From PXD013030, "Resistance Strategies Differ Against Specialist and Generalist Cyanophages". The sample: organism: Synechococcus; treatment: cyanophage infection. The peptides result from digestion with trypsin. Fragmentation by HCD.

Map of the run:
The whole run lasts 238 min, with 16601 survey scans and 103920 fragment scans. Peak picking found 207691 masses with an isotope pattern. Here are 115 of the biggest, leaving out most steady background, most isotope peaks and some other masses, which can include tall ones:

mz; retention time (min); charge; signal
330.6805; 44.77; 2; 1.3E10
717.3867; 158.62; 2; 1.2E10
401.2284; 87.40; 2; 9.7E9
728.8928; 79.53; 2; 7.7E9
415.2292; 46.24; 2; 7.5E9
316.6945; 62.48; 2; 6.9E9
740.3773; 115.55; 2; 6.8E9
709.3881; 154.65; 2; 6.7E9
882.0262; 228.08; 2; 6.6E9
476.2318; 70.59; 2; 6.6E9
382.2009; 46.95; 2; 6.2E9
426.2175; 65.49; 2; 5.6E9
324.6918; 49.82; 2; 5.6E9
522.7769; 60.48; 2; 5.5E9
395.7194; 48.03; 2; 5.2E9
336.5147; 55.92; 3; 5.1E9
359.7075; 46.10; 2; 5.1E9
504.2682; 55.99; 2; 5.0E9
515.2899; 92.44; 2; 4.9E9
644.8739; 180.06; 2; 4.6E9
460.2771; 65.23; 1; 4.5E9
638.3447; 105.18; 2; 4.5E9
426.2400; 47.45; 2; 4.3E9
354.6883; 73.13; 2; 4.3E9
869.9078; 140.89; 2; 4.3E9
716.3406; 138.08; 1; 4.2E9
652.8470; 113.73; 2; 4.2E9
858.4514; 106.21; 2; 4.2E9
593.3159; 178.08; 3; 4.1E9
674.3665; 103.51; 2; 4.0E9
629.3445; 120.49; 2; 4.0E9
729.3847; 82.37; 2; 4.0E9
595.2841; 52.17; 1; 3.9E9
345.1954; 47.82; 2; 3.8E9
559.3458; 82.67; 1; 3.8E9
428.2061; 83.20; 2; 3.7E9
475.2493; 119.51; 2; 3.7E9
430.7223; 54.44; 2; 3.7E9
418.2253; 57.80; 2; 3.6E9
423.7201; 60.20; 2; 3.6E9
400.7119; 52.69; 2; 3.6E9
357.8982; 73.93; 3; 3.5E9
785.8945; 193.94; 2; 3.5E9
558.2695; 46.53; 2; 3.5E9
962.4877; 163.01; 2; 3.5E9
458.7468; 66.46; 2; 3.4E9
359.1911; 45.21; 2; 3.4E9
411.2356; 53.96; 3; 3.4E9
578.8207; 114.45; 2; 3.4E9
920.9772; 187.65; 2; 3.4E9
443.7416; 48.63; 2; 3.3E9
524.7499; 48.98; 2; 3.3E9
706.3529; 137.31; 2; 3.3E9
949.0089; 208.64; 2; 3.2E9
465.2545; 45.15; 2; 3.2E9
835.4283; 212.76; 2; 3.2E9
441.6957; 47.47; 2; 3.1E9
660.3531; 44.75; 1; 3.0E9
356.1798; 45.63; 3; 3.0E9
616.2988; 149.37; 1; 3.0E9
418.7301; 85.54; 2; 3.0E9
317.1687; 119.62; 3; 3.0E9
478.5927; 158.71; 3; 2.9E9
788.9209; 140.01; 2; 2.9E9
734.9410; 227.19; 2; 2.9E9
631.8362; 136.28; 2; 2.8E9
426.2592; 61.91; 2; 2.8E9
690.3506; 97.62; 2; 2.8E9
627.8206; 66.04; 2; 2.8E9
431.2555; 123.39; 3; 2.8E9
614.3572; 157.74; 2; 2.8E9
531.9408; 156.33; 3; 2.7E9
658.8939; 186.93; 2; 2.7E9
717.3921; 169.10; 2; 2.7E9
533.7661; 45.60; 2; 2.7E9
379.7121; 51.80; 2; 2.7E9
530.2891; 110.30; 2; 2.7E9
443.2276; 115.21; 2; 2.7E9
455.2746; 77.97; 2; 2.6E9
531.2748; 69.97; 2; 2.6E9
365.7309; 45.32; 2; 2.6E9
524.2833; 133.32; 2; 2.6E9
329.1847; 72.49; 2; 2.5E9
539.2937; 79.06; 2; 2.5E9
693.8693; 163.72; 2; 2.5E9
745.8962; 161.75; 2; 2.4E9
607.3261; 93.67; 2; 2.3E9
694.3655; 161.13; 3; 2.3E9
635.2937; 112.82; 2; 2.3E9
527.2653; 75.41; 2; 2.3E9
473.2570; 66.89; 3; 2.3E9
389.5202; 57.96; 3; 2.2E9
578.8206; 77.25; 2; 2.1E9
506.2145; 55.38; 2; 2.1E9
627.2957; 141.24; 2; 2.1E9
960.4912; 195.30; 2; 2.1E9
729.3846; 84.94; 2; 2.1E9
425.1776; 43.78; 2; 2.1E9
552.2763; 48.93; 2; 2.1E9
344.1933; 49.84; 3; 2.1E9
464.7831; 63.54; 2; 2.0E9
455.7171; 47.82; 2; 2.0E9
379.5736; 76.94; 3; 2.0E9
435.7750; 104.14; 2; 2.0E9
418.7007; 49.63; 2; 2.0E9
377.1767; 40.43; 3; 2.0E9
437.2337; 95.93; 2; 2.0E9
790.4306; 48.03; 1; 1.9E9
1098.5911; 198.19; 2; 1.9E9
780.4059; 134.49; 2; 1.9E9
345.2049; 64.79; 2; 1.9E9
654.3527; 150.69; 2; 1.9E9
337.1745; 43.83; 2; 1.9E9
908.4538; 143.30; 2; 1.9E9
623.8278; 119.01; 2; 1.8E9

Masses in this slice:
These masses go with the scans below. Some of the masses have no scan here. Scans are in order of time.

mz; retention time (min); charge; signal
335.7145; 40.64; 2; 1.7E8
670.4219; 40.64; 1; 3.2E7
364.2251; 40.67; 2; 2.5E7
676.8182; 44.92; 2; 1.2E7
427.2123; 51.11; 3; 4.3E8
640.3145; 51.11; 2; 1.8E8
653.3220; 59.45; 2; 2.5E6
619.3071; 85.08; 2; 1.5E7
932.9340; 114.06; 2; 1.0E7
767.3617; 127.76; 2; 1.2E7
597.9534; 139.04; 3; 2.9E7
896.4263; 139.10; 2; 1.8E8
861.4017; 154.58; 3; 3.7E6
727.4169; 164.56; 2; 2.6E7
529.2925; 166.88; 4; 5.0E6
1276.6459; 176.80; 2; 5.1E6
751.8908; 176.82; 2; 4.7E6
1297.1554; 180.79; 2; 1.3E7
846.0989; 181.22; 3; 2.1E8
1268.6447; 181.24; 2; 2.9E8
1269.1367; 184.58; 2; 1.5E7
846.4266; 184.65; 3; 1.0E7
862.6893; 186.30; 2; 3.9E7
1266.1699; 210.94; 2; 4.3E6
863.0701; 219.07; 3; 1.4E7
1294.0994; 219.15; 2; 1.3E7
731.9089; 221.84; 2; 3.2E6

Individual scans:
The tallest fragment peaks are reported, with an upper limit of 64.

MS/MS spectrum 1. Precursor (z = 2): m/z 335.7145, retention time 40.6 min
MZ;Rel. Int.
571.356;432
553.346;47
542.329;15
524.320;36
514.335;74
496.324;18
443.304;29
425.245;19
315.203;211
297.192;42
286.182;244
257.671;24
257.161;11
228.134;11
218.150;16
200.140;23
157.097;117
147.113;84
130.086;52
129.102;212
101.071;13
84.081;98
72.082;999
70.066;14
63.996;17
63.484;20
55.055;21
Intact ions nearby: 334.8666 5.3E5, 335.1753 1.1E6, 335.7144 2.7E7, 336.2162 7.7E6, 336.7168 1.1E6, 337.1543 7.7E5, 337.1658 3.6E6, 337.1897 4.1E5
Identified fragments: 70.066 is imm. P | 72.082 is imm. V | 84.081 is imm. K-NH3 | 129.102 is a2 | 130.086 is y1-NH3 | 147.113 is y1 | 157.097 is b2 | 200.140 is a3 | 218.150 is y2 | 228.134 is b3 | 257.161 is int GAK | 257.671 is y5²⁺ | 286.182 is y6²⁺ | 297.192 is y3-H2O | 315.203 is y3 | 496.324 is a6 | 514.335 is y5 | 524.320 is b6 | 571.356 is y6
Assignment: VGAKPAK
Confidence in the match: probable, 90%
Alternatives: n/a

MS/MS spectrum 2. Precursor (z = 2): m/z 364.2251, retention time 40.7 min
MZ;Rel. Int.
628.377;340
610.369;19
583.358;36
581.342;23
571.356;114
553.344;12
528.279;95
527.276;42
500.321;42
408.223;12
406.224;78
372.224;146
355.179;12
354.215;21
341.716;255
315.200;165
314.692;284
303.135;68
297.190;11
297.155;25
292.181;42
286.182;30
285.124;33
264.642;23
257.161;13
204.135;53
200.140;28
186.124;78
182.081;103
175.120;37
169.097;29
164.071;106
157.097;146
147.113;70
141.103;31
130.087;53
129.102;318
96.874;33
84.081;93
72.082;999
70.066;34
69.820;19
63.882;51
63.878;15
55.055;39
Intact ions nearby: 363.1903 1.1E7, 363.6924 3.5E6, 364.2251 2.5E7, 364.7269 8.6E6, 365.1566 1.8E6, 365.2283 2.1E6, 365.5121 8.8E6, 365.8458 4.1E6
Identified fragments: 70.066 is imm. P | 72.082 is imm. V | 84.081 is imm. K-NH3 | 129.102 is a2 | 130.087 is y1-NH3 | 141.103 is int PA-CO | 147.113 is y1 | 157.097 is b2 | 169.097 is int PA | 200.140 is a3 | 257.161 is int AK(+57.02) | 286.182 is y5²⁺ | 297.190 is y3-H2O | 314.692 is y6²⁺ | 315.200 is y3 | 354.215 is int AK(+57.02)P | 500.321 is y4 | 553.344 is a6 | 571.356 is y5 | 581.342 is b6 | 628.377 is y6
Assignment: VGAK(+57.02)PAK
Confidence in the match: unlikely, 35%
Alternatives: n/a

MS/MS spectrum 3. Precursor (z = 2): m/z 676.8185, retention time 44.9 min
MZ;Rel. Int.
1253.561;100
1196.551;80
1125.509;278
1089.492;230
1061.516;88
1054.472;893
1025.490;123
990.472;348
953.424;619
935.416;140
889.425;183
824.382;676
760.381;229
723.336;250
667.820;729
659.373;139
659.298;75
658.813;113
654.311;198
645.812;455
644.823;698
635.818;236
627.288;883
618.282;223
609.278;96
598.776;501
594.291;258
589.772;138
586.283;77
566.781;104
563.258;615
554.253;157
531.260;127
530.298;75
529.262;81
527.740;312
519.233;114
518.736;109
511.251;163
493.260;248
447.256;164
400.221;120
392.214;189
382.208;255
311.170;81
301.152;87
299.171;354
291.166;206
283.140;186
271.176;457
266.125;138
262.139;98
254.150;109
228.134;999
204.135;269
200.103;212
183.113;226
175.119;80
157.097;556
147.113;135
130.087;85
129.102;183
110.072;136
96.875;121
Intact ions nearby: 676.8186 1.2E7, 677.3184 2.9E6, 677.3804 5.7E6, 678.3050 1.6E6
Identified fragments: 129.102 is a2 | 130.087 is y1-NH3 | 147.113 is y1 | 157.097 is b2 | 200.103 is int GAA | 228.134 is b3 | 262.139 is y2 | 271.176 is a4 | 299.171 is b4 | 301.152 is int K(+57.02)D | 382.208 is b5-H2O | 400.221 is b5 | 447.256 is y3 | 511.251 is b6-H2O | 518.736 is y8-H2O²⁺ | 519.233 is y8-H2O²⁺ iso1 | 527.740 is y8²⁺ | 529.262 is b6 | 531.260 is y9-CH4SO²⁺ | 554.253 is y9-H2O²⁺ | 563.258 is y9²⁺ | 566.781 is y10-CH4SO²⁺ | 589.772 is y10-H2O²⁺ | 594.291 is y4 | 598.776 is y10²⁺ | 618.282 is y11-H2O²⁺ | 627.288 is y11²⁺ | 644.823 is prec-CH4SO²⁺ | 667.820 is prec-H2O²⁺ | 723.336 is y5 | 760.381 is y6-CH4SO | 824.382 is y6 | 889.425 is y7-CH4SO | 935.416 is y7-H2O | 953.424 is y7 | 990.472 is y8-CH4SO | 1054.472 is y8 | 1061.516 is y9-CH4SO | 1125.509 is y9 | 1196.551 is y10 | 1253.561 is y11
Assignment: VGAATETEM(+15.99)K(+57.02)DK
Confidence in the match: unlikely, 35%
Alternatives: n/a

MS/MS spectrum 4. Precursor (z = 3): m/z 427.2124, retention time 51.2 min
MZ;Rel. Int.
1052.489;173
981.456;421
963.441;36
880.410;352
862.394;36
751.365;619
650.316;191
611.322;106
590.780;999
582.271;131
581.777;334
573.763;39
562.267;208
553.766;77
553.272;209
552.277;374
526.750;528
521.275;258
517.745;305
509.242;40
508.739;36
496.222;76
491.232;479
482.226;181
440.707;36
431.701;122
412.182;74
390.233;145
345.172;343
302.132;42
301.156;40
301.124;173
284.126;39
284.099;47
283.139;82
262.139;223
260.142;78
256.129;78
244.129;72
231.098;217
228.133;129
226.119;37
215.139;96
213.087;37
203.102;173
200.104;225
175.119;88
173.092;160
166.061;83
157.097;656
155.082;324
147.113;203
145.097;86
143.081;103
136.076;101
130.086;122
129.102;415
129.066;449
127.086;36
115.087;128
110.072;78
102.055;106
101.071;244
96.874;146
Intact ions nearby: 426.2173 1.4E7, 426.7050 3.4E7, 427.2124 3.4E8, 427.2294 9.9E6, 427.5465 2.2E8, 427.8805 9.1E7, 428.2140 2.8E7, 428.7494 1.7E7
Identified fragments: 101.071 is int GA-CO | 102.055 is imm. E | 115.087 is int AA-CO | 129.066 is int GA | 129.102 is a2 | 130.086 is y1-NH3 | 143.081 is int AA | 145.097 is int AT-CO | 147.113 is y1 | 155.082 is int AT-H2O | 157.097 is b2 | 173.092 is int AT | 200.104 is int GAA | 203.102 is int TE-CO | 213.087 is int TE-H2O | 228.133 is b3 | 231.098 is int TE | 244.129 is y2-H2O | 260.142 is int MK | 262.139 is y2 | 284.126 is int ATE-H2O | 302.132 is int ATE | 390.233 is y3 | 431.701 is y7-H2O²⁺ | 440.707 is y7²⁺ | 482.226 is y8-H2O²⁺ | 491.232 is y8²⁺ | 517.745 is y9-H2O²⁺ | 521.275 is y4 | 526.750 is y9²⁺ | 562.267 is y10²⁺ | 581.777 is y11-H2O²⁺ | 582.271 is y11-NH3²⁺ | 590.780 is y11²⁺ | 650.316 is y5 | 751.365 is y6 | 862.394 is y7-H2O | 880.410 is y7 | 963.441 is y8-H2O | 981.456 is y8 | 1052.489 is y9
Assignment: VGAATETEMKDK
Confidence in the match: confident, 99%
Alternatives: n/a

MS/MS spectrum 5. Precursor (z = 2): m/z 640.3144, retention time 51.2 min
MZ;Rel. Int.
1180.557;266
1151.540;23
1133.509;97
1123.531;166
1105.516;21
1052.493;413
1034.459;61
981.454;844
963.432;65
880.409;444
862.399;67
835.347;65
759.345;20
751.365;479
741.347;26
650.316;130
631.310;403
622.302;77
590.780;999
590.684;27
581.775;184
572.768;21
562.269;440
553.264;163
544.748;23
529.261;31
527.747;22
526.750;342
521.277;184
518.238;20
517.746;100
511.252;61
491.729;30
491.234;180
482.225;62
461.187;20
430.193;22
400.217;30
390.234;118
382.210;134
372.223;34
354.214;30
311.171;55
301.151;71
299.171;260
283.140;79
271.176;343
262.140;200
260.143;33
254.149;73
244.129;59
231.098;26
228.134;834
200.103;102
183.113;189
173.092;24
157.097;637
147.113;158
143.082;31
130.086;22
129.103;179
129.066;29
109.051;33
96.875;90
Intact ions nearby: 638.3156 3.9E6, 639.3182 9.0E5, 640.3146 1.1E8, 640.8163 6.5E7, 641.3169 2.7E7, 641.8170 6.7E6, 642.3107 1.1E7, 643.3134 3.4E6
Same neutral mass as scan 4, at another charge and at about the same time. The peaks in common include that scan's y6, y7, y8, y8²⁺, y9, y9²⁺, y10²⁺ and y11²⁺.
Identified fragments: 129.066 is int GA | 129.103 is a2 | 130.086 is y1-NH3 | 143.082 is int AA | 147.113 is y1 | 157.097 is b2 | 173.092 is int AT | 200.103 is int GAA | 228.134 is b3 | 231.098 is int TE | 244.129 is y2-H2O | 260.143 is int MK | 262.140 is y2 | 271.176 is a4 | 299.171 is b4 | 301.151 is int GAAT | 372.223 is y3-H2O | 382.210 is b5-H2O | 390.234 is y3 | 400.217 is b5 | 461.187 is int TETE | 482.225 is y8-H2O²⁺ | 491.234 is y8²⁺ | 511.252 is b6-H2O | 517.746 is y9-H2O²⁺ | 518.238 is y9-NH3²⁺ | 521.277 is y4 | 526.750 is y9²⁺ | 529.261 is b6 | 553.264 is y10-H2O²⁺ | 562.269 is y10²⁺ | 581.775 is y11-H2O²⁺ | 590.780 is y11²⁺ | 631.310 is prec-H2O²⁺ | 650.316 is y5 | 741.347 is b8-H2O | 751.365 is y6 | 759.345 is b8 | 862.399 is y7-H2O | 880.409 is y7 | 981.454 is y8 | 1052.493 is y9 | 1105.516 is y10-H2O | 1123.531 is y10 | 1133.509 is b11 | 1180.557 is y11
Assignment: VGAATETEMKDK
Confidence in the match: confident, 99%
Alternatives: n/a

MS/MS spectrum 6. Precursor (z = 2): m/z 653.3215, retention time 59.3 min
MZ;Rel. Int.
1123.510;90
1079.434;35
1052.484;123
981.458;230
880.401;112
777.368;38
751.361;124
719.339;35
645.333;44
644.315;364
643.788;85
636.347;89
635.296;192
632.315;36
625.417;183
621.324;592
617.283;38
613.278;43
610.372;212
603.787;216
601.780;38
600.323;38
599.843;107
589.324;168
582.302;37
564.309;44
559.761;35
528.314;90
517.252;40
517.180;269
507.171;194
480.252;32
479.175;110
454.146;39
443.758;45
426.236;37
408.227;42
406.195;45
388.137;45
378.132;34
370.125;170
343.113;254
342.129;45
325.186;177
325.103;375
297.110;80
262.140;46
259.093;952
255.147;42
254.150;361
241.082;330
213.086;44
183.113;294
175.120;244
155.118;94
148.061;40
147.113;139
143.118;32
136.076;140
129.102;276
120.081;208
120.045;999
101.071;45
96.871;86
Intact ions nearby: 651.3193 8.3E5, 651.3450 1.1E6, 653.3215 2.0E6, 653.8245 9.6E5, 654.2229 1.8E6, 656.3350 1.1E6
Against scan 4, the neutral mass is about 26.01 Da heavier. Recurring here: scan 4's y1, y2, y6, y7, y8 and y9. Shifted by that mass: that scan's b2 to 183.113, b3 to 254.150.
Identified fragments: 129.102 is y1-H2O | 147.113 is y1 | 155.118 is a2 | 183.113 is b2 | 254.150 is b3 | 262.140 is y2 | 325.186 is b4 | 408.227 is b5-H2O | 426.236 is b5 | 632.315 is y5-H2O | 644.315 is prec-H2O²⁺ | 751.361 is y6 | 880.401 is y7 | 981.458 is y8 | 1052.484 is y9 | 1123.510 is y10
Assignment: (+26.02)-VGAATETEMKDK
Confidence in the match: likely, 65%
Alternatives: n/a

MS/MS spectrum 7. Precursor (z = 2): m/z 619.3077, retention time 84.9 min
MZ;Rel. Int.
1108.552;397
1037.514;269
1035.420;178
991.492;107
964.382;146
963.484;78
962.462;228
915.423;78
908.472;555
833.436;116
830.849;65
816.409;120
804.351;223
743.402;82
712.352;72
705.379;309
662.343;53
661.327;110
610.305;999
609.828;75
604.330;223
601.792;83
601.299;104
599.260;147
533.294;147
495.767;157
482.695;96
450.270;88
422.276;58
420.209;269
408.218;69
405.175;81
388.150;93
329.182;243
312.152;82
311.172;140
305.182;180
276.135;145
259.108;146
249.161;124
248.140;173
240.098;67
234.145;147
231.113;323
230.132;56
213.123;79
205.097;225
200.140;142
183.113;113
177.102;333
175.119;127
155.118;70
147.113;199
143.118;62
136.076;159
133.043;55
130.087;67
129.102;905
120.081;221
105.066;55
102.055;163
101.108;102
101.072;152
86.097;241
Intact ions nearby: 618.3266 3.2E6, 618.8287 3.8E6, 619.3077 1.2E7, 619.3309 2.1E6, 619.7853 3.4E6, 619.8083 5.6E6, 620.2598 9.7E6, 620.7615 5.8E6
Identified fragments: 86.097 is imm. L/I | 101.072 is a1 | 101.108 is imm. K | 102.055 is imm. E | 120.081 is imm. F | 129.102 is y1-H2O | 130.087 is y1-NH3 | 147.113 is y1 | 234.145 is y2 | 248.140 is a2 | 259.108 is b2-NH3 | 276.135 is b2 | 305.182 is y3 | 388.150 is b3-NH3 | 405.175 is b3 | 408.218 is y8-H2O²⁺ | 420.209 is y4 | 533.294 is y5 | 604.330 is y6 | 610.305 is prec-H2O²⁺ | 705.379 is y7 | 816.409 is y8-NH3 | 833.436 is y8 | 915.423 is b8-H2O
Assignment: QFEQTAIDASK
Confidence in the match: confident, 99%
Alternatives: n/a

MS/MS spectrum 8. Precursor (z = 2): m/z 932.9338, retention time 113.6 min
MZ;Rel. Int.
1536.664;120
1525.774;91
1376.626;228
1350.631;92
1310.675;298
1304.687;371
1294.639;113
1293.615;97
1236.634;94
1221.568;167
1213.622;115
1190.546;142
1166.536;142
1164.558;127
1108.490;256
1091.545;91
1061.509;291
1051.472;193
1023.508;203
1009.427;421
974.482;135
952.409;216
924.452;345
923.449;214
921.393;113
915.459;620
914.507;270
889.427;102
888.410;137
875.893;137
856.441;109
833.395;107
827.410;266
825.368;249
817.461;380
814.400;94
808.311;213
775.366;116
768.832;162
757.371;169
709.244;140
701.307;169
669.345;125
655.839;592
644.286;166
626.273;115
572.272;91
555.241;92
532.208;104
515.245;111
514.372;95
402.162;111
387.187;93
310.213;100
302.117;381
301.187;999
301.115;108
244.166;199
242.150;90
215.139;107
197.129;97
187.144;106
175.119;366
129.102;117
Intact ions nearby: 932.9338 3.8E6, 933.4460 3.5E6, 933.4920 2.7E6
Identified fragments: 175.119 is y1 | 187.144 is a2 | 197.129 is b2-H2O | 215.139 is b2 | 310.213 is b3-H2O | 669.345 is y6 | 768.832 is y14²⁺ | 825.368 is y15²⁺ | 827.410 is y8 | 875.893 is y16²⁺ | 923.449 is prec-H2O²⁺ | 974.482 is y9 | 1061.509 is y10 | 1190.546 is y11 | 1376.626 is y13 | 1536.664 is y14
Assignment: ITLC(+57.02)GEESFGTGSNHVR at M+1
Confidence in the match: probable, 90%
Alternatives: n/a

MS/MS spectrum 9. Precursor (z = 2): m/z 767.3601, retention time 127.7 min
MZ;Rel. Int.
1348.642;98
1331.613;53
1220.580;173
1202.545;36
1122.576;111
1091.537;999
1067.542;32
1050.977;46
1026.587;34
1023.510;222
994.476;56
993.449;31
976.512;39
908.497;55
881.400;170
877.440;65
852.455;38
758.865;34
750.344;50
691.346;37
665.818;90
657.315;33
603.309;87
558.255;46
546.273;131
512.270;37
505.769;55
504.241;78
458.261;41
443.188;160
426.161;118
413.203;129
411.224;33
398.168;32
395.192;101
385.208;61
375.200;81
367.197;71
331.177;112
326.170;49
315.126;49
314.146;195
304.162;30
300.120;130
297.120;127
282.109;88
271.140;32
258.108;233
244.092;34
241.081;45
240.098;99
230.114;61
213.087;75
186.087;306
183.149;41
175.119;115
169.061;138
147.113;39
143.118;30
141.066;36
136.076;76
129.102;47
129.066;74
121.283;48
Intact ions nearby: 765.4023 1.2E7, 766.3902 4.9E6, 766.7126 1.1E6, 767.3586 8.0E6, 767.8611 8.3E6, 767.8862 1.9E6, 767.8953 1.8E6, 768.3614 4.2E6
Identified fragments: 136.076 is imm. Y | 169.061 is b2-NH3 | 175.119 is y1 | 186.087 is b2 | 230.114 is int QE-CO | 240.098 is int QE-H2O | 258.108 is int QE | 297.120 is b3-NH3 | 304.162 is y2 | 314.146 is b3 | 326.170 is int PID | 375.200 is y3 | 426.161 is b4-NH3 | 443.188 is b4 | 504.241 is y4 | 546.273 is y9²⁺ | 603.309 is y5 | 665.818 is y11-H2O²⁺ | 750.344 is b7-H2O | 881.400 is y7 | 994.476 is y8 | 1091.537 is y9 | 1220.580 is y10 | 1331.613 is y11-NH3 | 1348.642 is y11
Assignment: GQQEPIDYVEAER
Confidence in the match: confident, 99%
Alternatives: n/a

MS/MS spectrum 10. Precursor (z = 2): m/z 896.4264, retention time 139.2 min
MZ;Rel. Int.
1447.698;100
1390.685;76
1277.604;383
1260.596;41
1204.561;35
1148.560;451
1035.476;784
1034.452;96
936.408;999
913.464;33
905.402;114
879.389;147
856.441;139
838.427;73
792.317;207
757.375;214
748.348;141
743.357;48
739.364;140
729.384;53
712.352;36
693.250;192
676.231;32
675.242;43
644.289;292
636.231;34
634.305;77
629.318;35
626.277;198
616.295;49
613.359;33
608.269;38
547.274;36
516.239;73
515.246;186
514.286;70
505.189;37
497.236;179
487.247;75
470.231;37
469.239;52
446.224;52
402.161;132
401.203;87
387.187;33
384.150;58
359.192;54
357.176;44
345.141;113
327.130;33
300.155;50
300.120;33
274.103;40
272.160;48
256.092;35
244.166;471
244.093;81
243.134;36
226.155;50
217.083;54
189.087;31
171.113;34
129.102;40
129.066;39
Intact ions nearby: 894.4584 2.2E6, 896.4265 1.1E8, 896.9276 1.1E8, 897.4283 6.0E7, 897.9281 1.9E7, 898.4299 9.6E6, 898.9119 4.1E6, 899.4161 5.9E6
Identified fragments: 129.066 is b2 | 129.102 is y1-H2O | 171.113 is int GL | 189.087 is int ST | 217.083 is int DT | 226.155 is y2-H2O | 243.134 is int LE | 244.093 is b3 | 244.166 is y2 | 256.092 is int DTG-H2O | 272.160 is int TGL | 274.103 is int DTG | 300.120 is int SDP | 300.155 is int GLE | 327.130 is b4-H2O | 345.141 is b4 | 359.192 is y3 | 384.150 is b5-H2O | 387.187 is int DTGL | 401.203 is int TGLE | 402.161 is b5 | 446.224 is y4 | 497.236 is b6-H2O | 515.246 is b6 | 547.274 is y5 | 616.295 is y6-H2O | 626.277 is b7-H2O | 634.305 is y6 | 644.289 is b7 | 739.364 is b8-H2O | 748.348 is y7 | 757.375 is b8 | 838.427 is b9-H2O | 856.441 is b9 | 879.389 is y8 | 913.464 is b10 | 936.408 is y9 | 1035.476 is y10 | 1148.560 is y11 | 1277.604 is y12 | 1390.685 is y13 | 1447.698 is y14
Assignment: GADTGLEIVGMNSTSDPK
Confidence in the match: confident, 99%
Alternatives: n/a

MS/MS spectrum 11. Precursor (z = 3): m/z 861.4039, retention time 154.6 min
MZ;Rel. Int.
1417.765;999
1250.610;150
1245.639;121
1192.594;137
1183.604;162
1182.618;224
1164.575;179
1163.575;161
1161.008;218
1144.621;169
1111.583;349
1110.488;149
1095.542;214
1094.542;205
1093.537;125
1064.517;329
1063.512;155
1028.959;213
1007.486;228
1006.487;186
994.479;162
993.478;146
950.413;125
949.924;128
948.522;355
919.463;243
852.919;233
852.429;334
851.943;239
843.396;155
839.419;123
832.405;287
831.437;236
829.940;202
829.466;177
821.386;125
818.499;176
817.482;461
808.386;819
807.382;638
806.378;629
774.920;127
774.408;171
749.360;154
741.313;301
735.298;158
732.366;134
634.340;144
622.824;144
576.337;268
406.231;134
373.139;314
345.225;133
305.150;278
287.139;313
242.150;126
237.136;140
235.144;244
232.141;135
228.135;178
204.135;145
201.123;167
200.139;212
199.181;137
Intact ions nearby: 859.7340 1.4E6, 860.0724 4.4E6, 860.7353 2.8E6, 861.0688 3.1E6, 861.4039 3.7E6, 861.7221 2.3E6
Identified fragments: 237.136 is b2 | 242.150 is int GAI | 406.231 is y4 | 576.337 is y6 | 735.298 is b13²⁺ | 741.313 is b6 | 806.378 is y16-NH3²⁺ | 817.482 is y9 | 948.522 is y10 | 1028.959 is y20²⁺ | 1094.542 is y11-NH3 | 1095.542 is y11-NH3 iso1 | 1111.583 is y11 | 1182.618 is y12
Assignment: VHWTGC(+57.02)PNTC(+57.02)GQAYMGAIGLTGTK at M+2
Confidence in the match: probable, 90%
Alternatives: n/a

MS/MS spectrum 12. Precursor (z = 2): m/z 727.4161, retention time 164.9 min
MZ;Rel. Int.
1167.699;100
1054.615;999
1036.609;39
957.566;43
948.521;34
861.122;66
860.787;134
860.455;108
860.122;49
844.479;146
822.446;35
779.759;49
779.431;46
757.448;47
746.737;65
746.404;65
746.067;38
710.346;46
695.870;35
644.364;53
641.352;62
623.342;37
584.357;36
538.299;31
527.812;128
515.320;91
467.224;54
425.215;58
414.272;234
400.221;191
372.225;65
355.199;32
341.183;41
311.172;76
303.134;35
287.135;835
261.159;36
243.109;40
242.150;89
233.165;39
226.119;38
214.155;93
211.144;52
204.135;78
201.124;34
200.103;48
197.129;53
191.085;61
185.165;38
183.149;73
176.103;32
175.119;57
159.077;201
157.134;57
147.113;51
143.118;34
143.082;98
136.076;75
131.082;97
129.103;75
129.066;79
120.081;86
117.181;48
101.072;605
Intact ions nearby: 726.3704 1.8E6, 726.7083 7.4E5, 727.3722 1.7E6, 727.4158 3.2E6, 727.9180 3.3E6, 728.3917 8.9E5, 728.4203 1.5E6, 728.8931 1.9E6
Identified fragments: 101.072 is imm. Q | 129.103 is y1-H2O | 131.082 is a2 | 147.113 is y1 | 159.077 is b2 | 183.149 is int LP-CO | 200.103 is int AQ | 201.124 is int IS | 204.135 is y2 | 211.144 is int LP | 214.155 is int QL-CO | 242.150 is int QL | 287.135 is b3 | 372.225 is a4 | 400.221 is b4 | 414.272 is y4 | 515.320 is y5 | 527.812 is y10²⁺ | 584.357 is y11²⁺ | 641.352 is int PISLET | 644.364 is y6 | 757.448 is y7 | 844.479 is y8 | 957.566 is y9 | 1036.609 is y10-H2O | 1054.615 is y10 | 1167.699 is y11
Assignment: SAQLPISLETPIGK
Confidence in the match: confident, 99%
Alternatives: n/a

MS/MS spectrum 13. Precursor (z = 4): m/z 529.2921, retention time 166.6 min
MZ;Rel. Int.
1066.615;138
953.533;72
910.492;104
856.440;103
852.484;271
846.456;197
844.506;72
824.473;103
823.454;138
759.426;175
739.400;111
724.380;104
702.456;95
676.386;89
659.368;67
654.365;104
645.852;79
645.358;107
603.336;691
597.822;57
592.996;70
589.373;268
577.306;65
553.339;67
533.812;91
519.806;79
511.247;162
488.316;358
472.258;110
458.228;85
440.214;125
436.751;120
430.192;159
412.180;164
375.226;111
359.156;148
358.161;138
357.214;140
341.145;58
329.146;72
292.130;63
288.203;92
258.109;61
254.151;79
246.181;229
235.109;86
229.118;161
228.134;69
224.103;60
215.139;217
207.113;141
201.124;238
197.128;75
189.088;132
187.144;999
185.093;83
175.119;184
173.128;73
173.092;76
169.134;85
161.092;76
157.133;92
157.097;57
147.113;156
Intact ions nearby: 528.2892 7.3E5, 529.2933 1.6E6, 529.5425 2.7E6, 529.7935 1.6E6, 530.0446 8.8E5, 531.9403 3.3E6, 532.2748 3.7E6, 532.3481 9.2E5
Identified fragments: 147.113 is y1 | 157.097 is int GV | 185.093 is int PS | 187.144 is a2 | 197.128 is b2-H2O | 201.124 is int LD-CO | 215.139 is b2 | 229.118 is int LD | 246.181 is y2 | 357.214 is y3-H2O | 358.161 is int DIE | 359.156 is int SGVD | 375.226 is y3 | 440.214 is b4-H2O | 458.228 is b4 | 603.336 is y5 | 759.426 is y7 | 846.456 is y8
Assignment: TID(+57.02)ALMKLDLPSGVDIEVK
Confidence in the match: unlikely, 30%
Alternatives: (+57.02)-TIDALMKLDLPSGVDIEVK - unlikely, 30%
Localization is not certain.

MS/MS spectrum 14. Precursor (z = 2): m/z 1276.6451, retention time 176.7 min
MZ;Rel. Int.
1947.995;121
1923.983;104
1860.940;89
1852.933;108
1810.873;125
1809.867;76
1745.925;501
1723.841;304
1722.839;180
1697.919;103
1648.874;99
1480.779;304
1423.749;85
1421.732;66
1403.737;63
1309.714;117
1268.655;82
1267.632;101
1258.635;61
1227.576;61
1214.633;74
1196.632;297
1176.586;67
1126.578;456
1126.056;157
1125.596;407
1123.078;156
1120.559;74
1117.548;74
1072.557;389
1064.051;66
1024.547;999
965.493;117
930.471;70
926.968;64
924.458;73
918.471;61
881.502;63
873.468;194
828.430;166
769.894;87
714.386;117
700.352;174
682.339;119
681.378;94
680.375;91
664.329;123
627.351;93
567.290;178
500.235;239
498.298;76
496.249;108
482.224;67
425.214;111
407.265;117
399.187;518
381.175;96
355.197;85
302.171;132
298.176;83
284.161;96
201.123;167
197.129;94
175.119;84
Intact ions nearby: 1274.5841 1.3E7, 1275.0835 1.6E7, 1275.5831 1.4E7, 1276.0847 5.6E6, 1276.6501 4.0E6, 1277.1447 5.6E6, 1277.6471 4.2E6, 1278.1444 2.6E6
Identified fragments: 197.129 is int PV | 201.123 is b2 | 284.161 is b3-H2O | 298.176 is int VTP | 302.171 is b3 | 399.187 is int PVSD | 407.265 is y3 | 498.298 is b5 | 627.351 is y5 | 682.339 is b7-H2O | 700.352 is b7 | 714.386 is y6 | 828.430 is y7 | 926.968 is y17²⁺ | 1024.547 is y9 | 1117.548 is y21-NH3²⁺ | 1125.596 is y10 | 1126.056 is y21²⁺ | 1176.586 is y22²⁺ | 1196.632 is y11 | 1267.632 is prec-H2O²⁺ | 1309.714 is y12 | 1423.749 is y13 | 1480.779 is y14 | 1722.839 is y16-NH3 | 1723.841 is y16-NH3 iso1 | 1852.933 is y17
Assignment: TVTPVSDP(+15.99)C(+57.02)VGNLATPVNSGYFIK
Confidence in the match: likely, 75%
Alternatives: n/a

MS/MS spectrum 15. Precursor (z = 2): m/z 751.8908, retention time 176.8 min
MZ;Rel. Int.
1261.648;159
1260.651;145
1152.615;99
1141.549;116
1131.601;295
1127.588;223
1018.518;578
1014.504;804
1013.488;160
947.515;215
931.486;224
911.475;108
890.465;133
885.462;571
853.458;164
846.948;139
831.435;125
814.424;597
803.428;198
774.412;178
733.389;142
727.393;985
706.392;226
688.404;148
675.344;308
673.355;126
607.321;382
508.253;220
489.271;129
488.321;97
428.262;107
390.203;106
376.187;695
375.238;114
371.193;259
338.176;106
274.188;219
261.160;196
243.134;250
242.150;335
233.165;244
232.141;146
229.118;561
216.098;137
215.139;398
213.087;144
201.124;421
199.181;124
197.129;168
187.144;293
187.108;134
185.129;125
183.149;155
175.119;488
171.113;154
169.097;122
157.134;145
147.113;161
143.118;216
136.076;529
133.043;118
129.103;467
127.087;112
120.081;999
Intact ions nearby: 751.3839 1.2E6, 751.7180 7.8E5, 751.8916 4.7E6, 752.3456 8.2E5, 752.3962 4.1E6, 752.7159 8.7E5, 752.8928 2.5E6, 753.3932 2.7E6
Identified fragments: 120.081 is imm. F | 175.119 is y1 | 201.124 is a2 | 229.118 is b2 | 376.187 is b3 | 390.203 is int FIE | 489.271 is b4 | 727.393 is y6 | 814.424 is y7 | 885.462 is y8 | 1014.504 is y9 | 1127.588 is y10
Assignment: DIFIEASPPNIMR
Confidence in the match: confident, 99%
Alternatives: n/a

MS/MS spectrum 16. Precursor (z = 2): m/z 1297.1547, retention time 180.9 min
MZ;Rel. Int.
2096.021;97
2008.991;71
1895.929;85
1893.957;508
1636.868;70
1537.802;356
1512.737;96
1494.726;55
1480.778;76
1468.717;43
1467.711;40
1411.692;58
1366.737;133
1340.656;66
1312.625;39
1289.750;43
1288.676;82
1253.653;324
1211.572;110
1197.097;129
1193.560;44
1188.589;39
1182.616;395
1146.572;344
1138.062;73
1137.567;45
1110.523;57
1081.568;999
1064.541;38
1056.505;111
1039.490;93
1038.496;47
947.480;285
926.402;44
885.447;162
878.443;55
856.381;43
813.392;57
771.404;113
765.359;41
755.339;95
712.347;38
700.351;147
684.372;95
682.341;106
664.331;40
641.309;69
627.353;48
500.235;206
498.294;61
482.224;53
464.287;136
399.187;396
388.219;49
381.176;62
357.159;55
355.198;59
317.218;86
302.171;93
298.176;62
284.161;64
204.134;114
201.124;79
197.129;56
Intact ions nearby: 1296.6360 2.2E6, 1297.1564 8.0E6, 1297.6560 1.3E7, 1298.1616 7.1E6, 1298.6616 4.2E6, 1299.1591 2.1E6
Identified fragments: -
Assignment: unassigned

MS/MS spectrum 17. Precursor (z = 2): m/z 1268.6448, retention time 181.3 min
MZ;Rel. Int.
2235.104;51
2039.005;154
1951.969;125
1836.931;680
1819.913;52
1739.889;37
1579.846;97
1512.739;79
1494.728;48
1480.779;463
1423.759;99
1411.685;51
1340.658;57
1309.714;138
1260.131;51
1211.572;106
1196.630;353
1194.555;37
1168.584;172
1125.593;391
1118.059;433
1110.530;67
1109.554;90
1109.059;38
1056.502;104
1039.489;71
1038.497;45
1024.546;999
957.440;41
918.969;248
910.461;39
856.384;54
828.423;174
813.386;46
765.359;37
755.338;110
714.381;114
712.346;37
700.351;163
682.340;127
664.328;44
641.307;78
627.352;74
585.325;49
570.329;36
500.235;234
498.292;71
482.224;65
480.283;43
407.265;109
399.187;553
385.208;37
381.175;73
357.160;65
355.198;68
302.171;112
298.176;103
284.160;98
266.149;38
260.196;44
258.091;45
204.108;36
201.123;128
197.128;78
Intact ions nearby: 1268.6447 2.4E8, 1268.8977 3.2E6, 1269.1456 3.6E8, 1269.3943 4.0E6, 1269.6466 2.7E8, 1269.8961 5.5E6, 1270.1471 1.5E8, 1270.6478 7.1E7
Identified fragments: 197.128 is int PV | 201.123 is b2 | 258.091 is int PC(+57.02) | 260.196 is y2 | 284.160 is b3-H2O | 298.176 is int VTP | 302.171 is b3 | 357.160 is int PC(+57.02)V | 385.208 is int TPVS | 399.187 is int PVSD | 407.265 is y3 | 480.283 is b5-H2O | 498.292 is b5 | 570.329 is y4 | 585.325 is b6 | 627.352 is y5 | 641.307 is int PC(+57.02)VGNL | 682.340 is b7-H2O | 700.351 is b7 | 714.381 is y6 | 828.423 is y7 | 910.461 is y8-NH3 | 918.969 is y17²⁺ | 957.440 is b9 | 1024.546 is y9 | 1038.497 is b10-H2O | 1056.502 is b10 | 1109.059 is y21-H2O²⁺ | 1109.554 is y21-NH3²⁺ | 1118.059 is y21²⁺ | 1125.593 is y10 | 1168.584 is y22²⁺ | 1196.630 is y11 | 1260.131 is prec-NH3²⁺ | 1309.714 is y12 | 1340.658 is b13 | 1411.685 is b14 | 1423.759 is y13 | 1480.779 is y14 | 1494.728 is b15-H2O | 1512.739 is b15 | 1579.846 is y15 | 1739.889 is y16 | 1819.913 is y17-NH3 | 1836.931 is y17 | 1951.969 is y18 | 2039.005 is y19 | 2235.104 is y21
Assignment: TVTPVSDPC(+57.02)VGNLATPVNSGYFIK
Confidence in the match: confident, 99%
Alternatives: n/a

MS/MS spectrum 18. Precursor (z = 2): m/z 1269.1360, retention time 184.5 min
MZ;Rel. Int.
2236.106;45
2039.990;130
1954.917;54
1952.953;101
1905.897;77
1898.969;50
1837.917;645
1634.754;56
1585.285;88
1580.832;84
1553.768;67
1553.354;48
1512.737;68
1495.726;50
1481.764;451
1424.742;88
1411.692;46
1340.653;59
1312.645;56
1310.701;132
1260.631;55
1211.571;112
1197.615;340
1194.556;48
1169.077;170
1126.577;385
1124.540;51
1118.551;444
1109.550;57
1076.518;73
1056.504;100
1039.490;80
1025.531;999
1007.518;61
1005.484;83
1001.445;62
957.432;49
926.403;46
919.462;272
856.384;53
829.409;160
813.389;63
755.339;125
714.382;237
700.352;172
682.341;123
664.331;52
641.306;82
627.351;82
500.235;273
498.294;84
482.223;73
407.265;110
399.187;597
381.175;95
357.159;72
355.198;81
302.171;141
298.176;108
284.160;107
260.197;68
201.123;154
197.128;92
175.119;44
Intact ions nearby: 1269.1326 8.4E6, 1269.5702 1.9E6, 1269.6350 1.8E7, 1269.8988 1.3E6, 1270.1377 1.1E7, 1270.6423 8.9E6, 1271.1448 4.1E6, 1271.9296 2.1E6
Compared with scan 17, this peptide measures about 0.98 Da heavier. The peaks in common include that scan's b10, b13, b14, b15, y2, y3, y5 and y6. Moved by the same mass: that scan's y7 to 829.409, y9 to 1025.531, y10 to 1126.577, y11 to 1197.615, y12 to 1310.701.
Identified fragments: 197.128 is int PV | 201.123 is b2 | 260.197 is y2 | 284.160 is b3-H2O | 298.176 is int VTP | 302.171 is b3 | 357.159 is int PC(+57.02)V | 399.187 is int PVSD | 407.265 is y3 | 498.294 is b5 | 627.351 is y5 | 641.306 is int PC(+57.02)VGNL | 682.341 is b7-H2O | 700.352 is b7 | 714.382 is y6 | 829.409 is y7 | 919.462 is y17²⁺ | 957.432 is b9 | 1007.518 is y9-H2O | 1025.531 is y9 | 1056.504 is b10 | 1109.550 is y10-NH3 | 1118.551 is y21²⁺ | 1126.577 is y10 | 1169.077 is y22²⁺ | 1197.615 is y11 | 1260.631 is prec-NH3²⁺ | 1310.701 is y12 | 1340.653 is b13 | 1411.692 is b14 | 1424.742 is y13 | 1481.764 is y14 | 1512.737 is b15 | 1580.832 is y15 | 1837.917 is y17 | 1952.953 is y18 | 2039.990 is y19 | 2236.106 is y21
Assignment: TVTPVSDPC(+57.02)VGNLATPVN(+0.98)SGYFIK
Confidence in the match: confident, 99%
Alternatives: n/a

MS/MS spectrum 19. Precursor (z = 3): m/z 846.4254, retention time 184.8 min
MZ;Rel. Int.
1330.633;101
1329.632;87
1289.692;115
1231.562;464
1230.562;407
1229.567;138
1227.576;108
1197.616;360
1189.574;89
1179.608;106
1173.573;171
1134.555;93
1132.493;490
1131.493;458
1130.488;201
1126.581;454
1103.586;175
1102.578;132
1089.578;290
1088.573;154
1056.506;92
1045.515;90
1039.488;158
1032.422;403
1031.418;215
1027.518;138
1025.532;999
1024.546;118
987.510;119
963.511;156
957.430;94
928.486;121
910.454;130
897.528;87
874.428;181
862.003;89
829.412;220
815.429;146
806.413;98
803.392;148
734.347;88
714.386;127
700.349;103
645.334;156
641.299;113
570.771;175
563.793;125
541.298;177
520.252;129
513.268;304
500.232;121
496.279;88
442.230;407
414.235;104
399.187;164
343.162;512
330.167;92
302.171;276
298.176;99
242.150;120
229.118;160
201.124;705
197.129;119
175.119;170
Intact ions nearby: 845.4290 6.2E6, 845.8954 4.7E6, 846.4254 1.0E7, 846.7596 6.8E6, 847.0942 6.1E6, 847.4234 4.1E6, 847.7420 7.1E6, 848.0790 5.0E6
The same neutral mass as scan 18, in a different charge state and at about the same time. Shared peaks include scan 18's b7, b9, b10, y6, y7, y9, y10 and y11.
Identified fragments: 201.124 is b2 | 298.176 is int VTP | 302.171 is b3 | 399.187 is int PVSD | 513.268 is y9²⁺ | 563.793 is y10²⁺ | 700.349 is b7 | 714.386 is y6 | 829.412 is y7 | 928.486 is y8 | 957.430 is b9 | 1025.532 is y9 | 1056.506 is b10 | 1126.581 is y10 | 1179.608 is y11-H2O | 1197.616 is y11 | 1227.576 is b12
Assignment: TVTPVSDPC(+57.02)VGNLATPVN(+0.98)SGYFIK
Confidence in the match: confident, 99%
Alternatives: n/a

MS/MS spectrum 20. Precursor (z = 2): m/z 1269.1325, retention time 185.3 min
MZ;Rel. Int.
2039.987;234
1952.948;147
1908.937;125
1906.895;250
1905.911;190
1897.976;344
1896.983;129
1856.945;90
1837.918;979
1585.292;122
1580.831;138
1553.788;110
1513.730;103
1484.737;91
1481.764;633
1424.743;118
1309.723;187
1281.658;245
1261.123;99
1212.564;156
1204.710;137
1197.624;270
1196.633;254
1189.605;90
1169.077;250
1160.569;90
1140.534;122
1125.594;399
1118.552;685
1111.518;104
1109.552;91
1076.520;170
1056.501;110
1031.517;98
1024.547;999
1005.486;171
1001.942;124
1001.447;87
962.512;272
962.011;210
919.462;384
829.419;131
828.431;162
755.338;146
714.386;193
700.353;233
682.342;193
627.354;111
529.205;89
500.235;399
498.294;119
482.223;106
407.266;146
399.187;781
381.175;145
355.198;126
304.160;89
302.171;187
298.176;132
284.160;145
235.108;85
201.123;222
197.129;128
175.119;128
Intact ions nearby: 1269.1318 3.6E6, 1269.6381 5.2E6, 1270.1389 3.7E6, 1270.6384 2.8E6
The same neutral mass as scan 19, in a different charge state and at about the same time. A modification may sit on another residue here, which would move the fragments between the two sites. Shared peaks include scan 19's b2, b3, b7, b10 and y6.
Identified fragments: 197.129 is int PV | 201.123 is b2 | 284.160 is b3-H2O | 298.176 is int VTP | 302.171 is b3 | 399.187 is int PVSD | 407.266 is y3 | 498.294 is b5 | 529.205 is int PC(+57.02)VGN(+0.98) | 627.354 is y5 | 682.342 is b7-H2O | 700.353 is b7 | 714.386 is y6 | 828.431 is y7 | 919.462 is y17²⁺ | 1024.547 is y9 | 1056.501 is b10 | 1109.552 is y21-H2O²⁺ | 1118.552 is y21²⁺ | 1125.594 is y10 | 1160.569 is y22-NH3²⁺ | 1169.077 is y22²⁺ | 1196.633 is y11 | 1309.723 is y12 | 1424.743 is y13 | 1481.764 is y14 | 1513.730 is b15 | 1580.831 is y15 | 1837.918 is y17 | 1952.948 is y18 | 2039.987 is y19
Assignment: TVTPVSDPC(+57.02)VGN(+0.98)LATPVNSGYFIK
Confidence in the match: confident, 99%
Alternatives: n/a

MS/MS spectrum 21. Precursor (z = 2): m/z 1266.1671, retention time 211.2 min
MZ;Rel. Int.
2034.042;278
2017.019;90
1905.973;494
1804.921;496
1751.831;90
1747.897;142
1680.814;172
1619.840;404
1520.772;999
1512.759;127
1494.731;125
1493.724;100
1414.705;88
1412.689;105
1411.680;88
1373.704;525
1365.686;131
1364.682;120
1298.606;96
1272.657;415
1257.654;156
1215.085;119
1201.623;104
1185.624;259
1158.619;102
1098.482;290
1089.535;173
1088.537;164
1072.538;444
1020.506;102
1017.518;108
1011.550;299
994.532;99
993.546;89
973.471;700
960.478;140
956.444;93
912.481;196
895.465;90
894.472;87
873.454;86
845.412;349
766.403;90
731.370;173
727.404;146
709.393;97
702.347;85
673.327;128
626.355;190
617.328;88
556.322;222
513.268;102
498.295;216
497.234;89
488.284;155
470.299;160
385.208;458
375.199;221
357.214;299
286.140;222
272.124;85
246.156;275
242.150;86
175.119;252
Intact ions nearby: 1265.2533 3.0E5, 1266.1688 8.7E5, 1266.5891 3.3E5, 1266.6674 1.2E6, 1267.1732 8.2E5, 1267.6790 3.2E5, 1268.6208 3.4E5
Identified fragments: 175.119 is y1 | 242.150 is int IQ | 246.156 is y2 | 272.124 is int GDV | 286.140 is b3 | 357.214 is a4 | 375.199 is y3 | 385.208 is b4 | 470.299 is a5 | 488.284 is y4 | 498.295 is b5 | 617.328 is y5 | 626.355 is b6 | 709.393 is b7-H2O | 727.404 is b7 | 731.370 is y6 | 766.403 is b8-H2O | 845.412 is y7 | 894.472 is b9-H2O | 912.481 is b9 | 956.444 is y8-NH3 | 973.471 is y8 | 993.546 is b10-H2O | 1011.550 is b10 | 1017.518 is y18²⁺ | 1072.538 is y9 | 1158.619 is b11 | 1185.624 is y10 | 1257.654 is prec-NH3²⁺ | 1272.657 is y11 | 1373.704 is y12 | 1520.772 is y13 | 1619.840 is y14 | 1747.897 is y15 | 1804.921 is y16 | 1905.973 is y17 | 2017.019 is y18-NH3 | 2034.042 is y18
Assignment: LGDVIQTGQVFTSLVQNNELEAR
Confidence in the match: confident, 99%
Alternatives: n/a

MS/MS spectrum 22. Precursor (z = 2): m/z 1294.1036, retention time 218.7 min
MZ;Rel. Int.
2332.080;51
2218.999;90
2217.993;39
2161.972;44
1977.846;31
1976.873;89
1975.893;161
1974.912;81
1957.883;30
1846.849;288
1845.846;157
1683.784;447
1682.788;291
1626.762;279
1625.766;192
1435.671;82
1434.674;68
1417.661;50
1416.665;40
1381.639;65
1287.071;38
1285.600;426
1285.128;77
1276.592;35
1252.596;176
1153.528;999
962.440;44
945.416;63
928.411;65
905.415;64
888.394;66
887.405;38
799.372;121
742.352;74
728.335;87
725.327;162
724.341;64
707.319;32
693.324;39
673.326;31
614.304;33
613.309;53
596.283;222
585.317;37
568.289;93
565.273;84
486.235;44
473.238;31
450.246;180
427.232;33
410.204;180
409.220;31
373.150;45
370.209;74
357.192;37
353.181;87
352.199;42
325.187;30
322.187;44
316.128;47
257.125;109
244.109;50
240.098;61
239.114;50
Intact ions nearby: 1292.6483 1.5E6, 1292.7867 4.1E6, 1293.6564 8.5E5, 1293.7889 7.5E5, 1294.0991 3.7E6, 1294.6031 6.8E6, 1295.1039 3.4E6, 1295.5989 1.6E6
Identified fragments: 239.114 is b2-H2O | 240.098 is b2-NH3 | 244.109 is int GW | 257.125 is b2 | 316.128 is int WE | 322.187 is y2 | 325.187 is int VPQ | 352.199 is b3-H2O | 353.181 is b3-NH3 | 357.192 is int LGW | 370.209 is b3 | 373.150 is int GWE | 409.220 is b4-H2O | 410.204 is b4-NH3 | 427.232 is b4 | 450.246 is y3 | 473.238 is int PFEV | 486.235 is int LGWE | 565.273 is y4 | 585.317 is a5 | 596.283 is b5-NH3 | 613.309 is b5 | 724.341 is b6-H2O | 725.327 is b6-NH3 | 728.335 is y5 | 742.352 is b6 | 799.372 is y6 | 887.405 is b7-H2O | 888.394 is b7-NH3 | 905.415 is b7 | 928.411 is y7 | 945.416 is b8-NH3 | 962.440 is b8 | 1153.528 is y9 | 1252.596 is y10 | 1381.639 is y11 | 1416.665 is b12-H2O | 1417.661 is b12-H2O iso1 | 1434.674 is b12 | 1435.671 is b12 iso1 | 1625.766 is y13 | 1626.762 is y13 iso1 | 1682.788 is y14 | 1683.784 is y14 iso1 | 1845.846 is y15 | 1846.849 is y15 iso1 | 2217.993 is y18 | 2218.999 is y18 iso1
Assignment: QQLGWEYGPFEVPQEAYDQFR
Confidence in the match: confident, 99%
Alternatives: n/a

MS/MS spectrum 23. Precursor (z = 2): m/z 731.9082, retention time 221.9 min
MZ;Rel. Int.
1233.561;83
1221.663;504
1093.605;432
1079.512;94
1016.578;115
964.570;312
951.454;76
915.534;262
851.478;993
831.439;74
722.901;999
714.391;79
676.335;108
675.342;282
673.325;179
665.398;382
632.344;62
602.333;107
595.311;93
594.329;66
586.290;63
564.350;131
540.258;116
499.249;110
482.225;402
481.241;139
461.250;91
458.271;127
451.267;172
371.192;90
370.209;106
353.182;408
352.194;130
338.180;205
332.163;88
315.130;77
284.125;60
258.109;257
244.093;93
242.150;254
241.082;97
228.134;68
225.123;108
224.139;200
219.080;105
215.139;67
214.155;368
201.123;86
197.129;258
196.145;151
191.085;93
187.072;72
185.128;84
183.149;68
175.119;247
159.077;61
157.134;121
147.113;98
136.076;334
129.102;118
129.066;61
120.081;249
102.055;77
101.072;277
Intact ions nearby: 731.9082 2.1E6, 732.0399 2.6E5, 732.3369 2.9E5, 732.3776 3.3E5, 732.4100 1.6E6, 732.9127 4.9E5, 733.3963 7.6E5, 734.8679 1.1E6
Identified fragments: 101.072 is a1 | 102.055 is imm. E | 136.076 is imm. Y | 175.119 is y1 | 197.129 is int TL-H2O | 214.155 is a2 | 215.139 is int TL | 224.139 is b2-H2O | 225.123 is b2-NH3 | 242.150 is b2 | 258.109 is int QE | 338.180 is y2 | 352.194 is b3-H2O | 353.182 is b3-NH3 | 370.209 is b3 | 371.192 is int LQE | 451.267 is y3 | 481.241 is b4-H2O | 482.225 is b4-NH3 | 499.249 is b4 | 564.350 is y4 | 594.329 is b5-H2O | 595.311 is b5-NH3 | 602.333 is y9-H2O²⁺ | 665.398 is y5 | 722.901 is prec-H2O²⁺ | 851.478 is y6 | 964.570 is y7 | 1093.605 is y8 | 1221.663 is y9
Assignment: QLQEIWTLLYR
Confidence in the match: confident, 99%
Alternatives: n/a

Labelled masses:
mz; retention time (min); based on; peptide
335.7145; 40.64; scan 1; VGAKPAK
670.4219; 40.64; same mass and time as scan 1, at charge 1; VGAKPAK
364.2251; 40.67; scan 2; VGAK(+57.02)PAK (only a guess)
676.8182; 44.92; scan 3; VGAATETEM(+15.99)K(+57.02)DK (only a guess)
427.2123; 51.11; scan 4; VGAATETEMKDK
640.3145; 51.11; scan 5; VGAATETEMKDK
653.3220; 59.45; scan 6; (+26.02)-VGAATETEMKDK (uncertain)
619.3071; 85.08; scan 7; QFEQTAIDASK
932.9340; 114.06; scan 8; ITLC(+57.02)GEESFGTGSNHVR at M+1
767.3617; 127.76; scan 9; GQQEPIDYVEAER
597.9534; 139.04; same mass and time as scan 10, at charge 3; GADTGLEIVGMNSTSDPK
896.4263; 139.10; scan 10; GADTGLEIVGMNSTSDPK
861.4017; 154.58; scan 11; VHWTGC(+57.02)PNTC(+57.02)GQAYMGAIGLTGTK at M+2
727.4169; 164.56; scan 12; SAQLPISLETPIGK
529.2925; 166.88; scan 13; TID(+57.02)ALMKLDLPSGVDIEVK (only a guess)
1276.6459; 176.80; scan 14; TVTPVSDP(+15.99)C(+57.02)VGNLATPVNSGYFIK (uncertain)
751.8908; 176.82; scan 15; DIFIEASPPNIMR
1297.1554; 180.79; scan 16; unknown
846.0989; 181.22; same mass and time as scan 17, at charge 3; TVTPVSDPC(+57.02)VGNLATPVNSGYFIK
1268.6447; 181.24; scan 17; TVTPVSDPC(+57.02)VGNLATPVNSGYFIK
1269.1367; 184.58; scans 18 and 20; TVTPVSDPC(+57.02)VGNLATPVN(+0.98)SGYFIK
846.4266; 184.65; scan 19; TVTPVSDPC(+57.02)VGNLATPVN(+0.98)SGYFIK
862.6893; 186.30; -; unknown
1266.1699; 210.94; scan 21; LGDVIQTGQVFTSLVQNNELEAR
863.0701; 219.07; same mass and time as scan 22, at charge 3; QQLGWEYGPFEVPQEAYDQFR
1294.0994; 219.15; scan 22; QQLGWEYGPFEVPQEAYDQFR
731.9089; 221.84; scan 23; QLQEIWTLLYR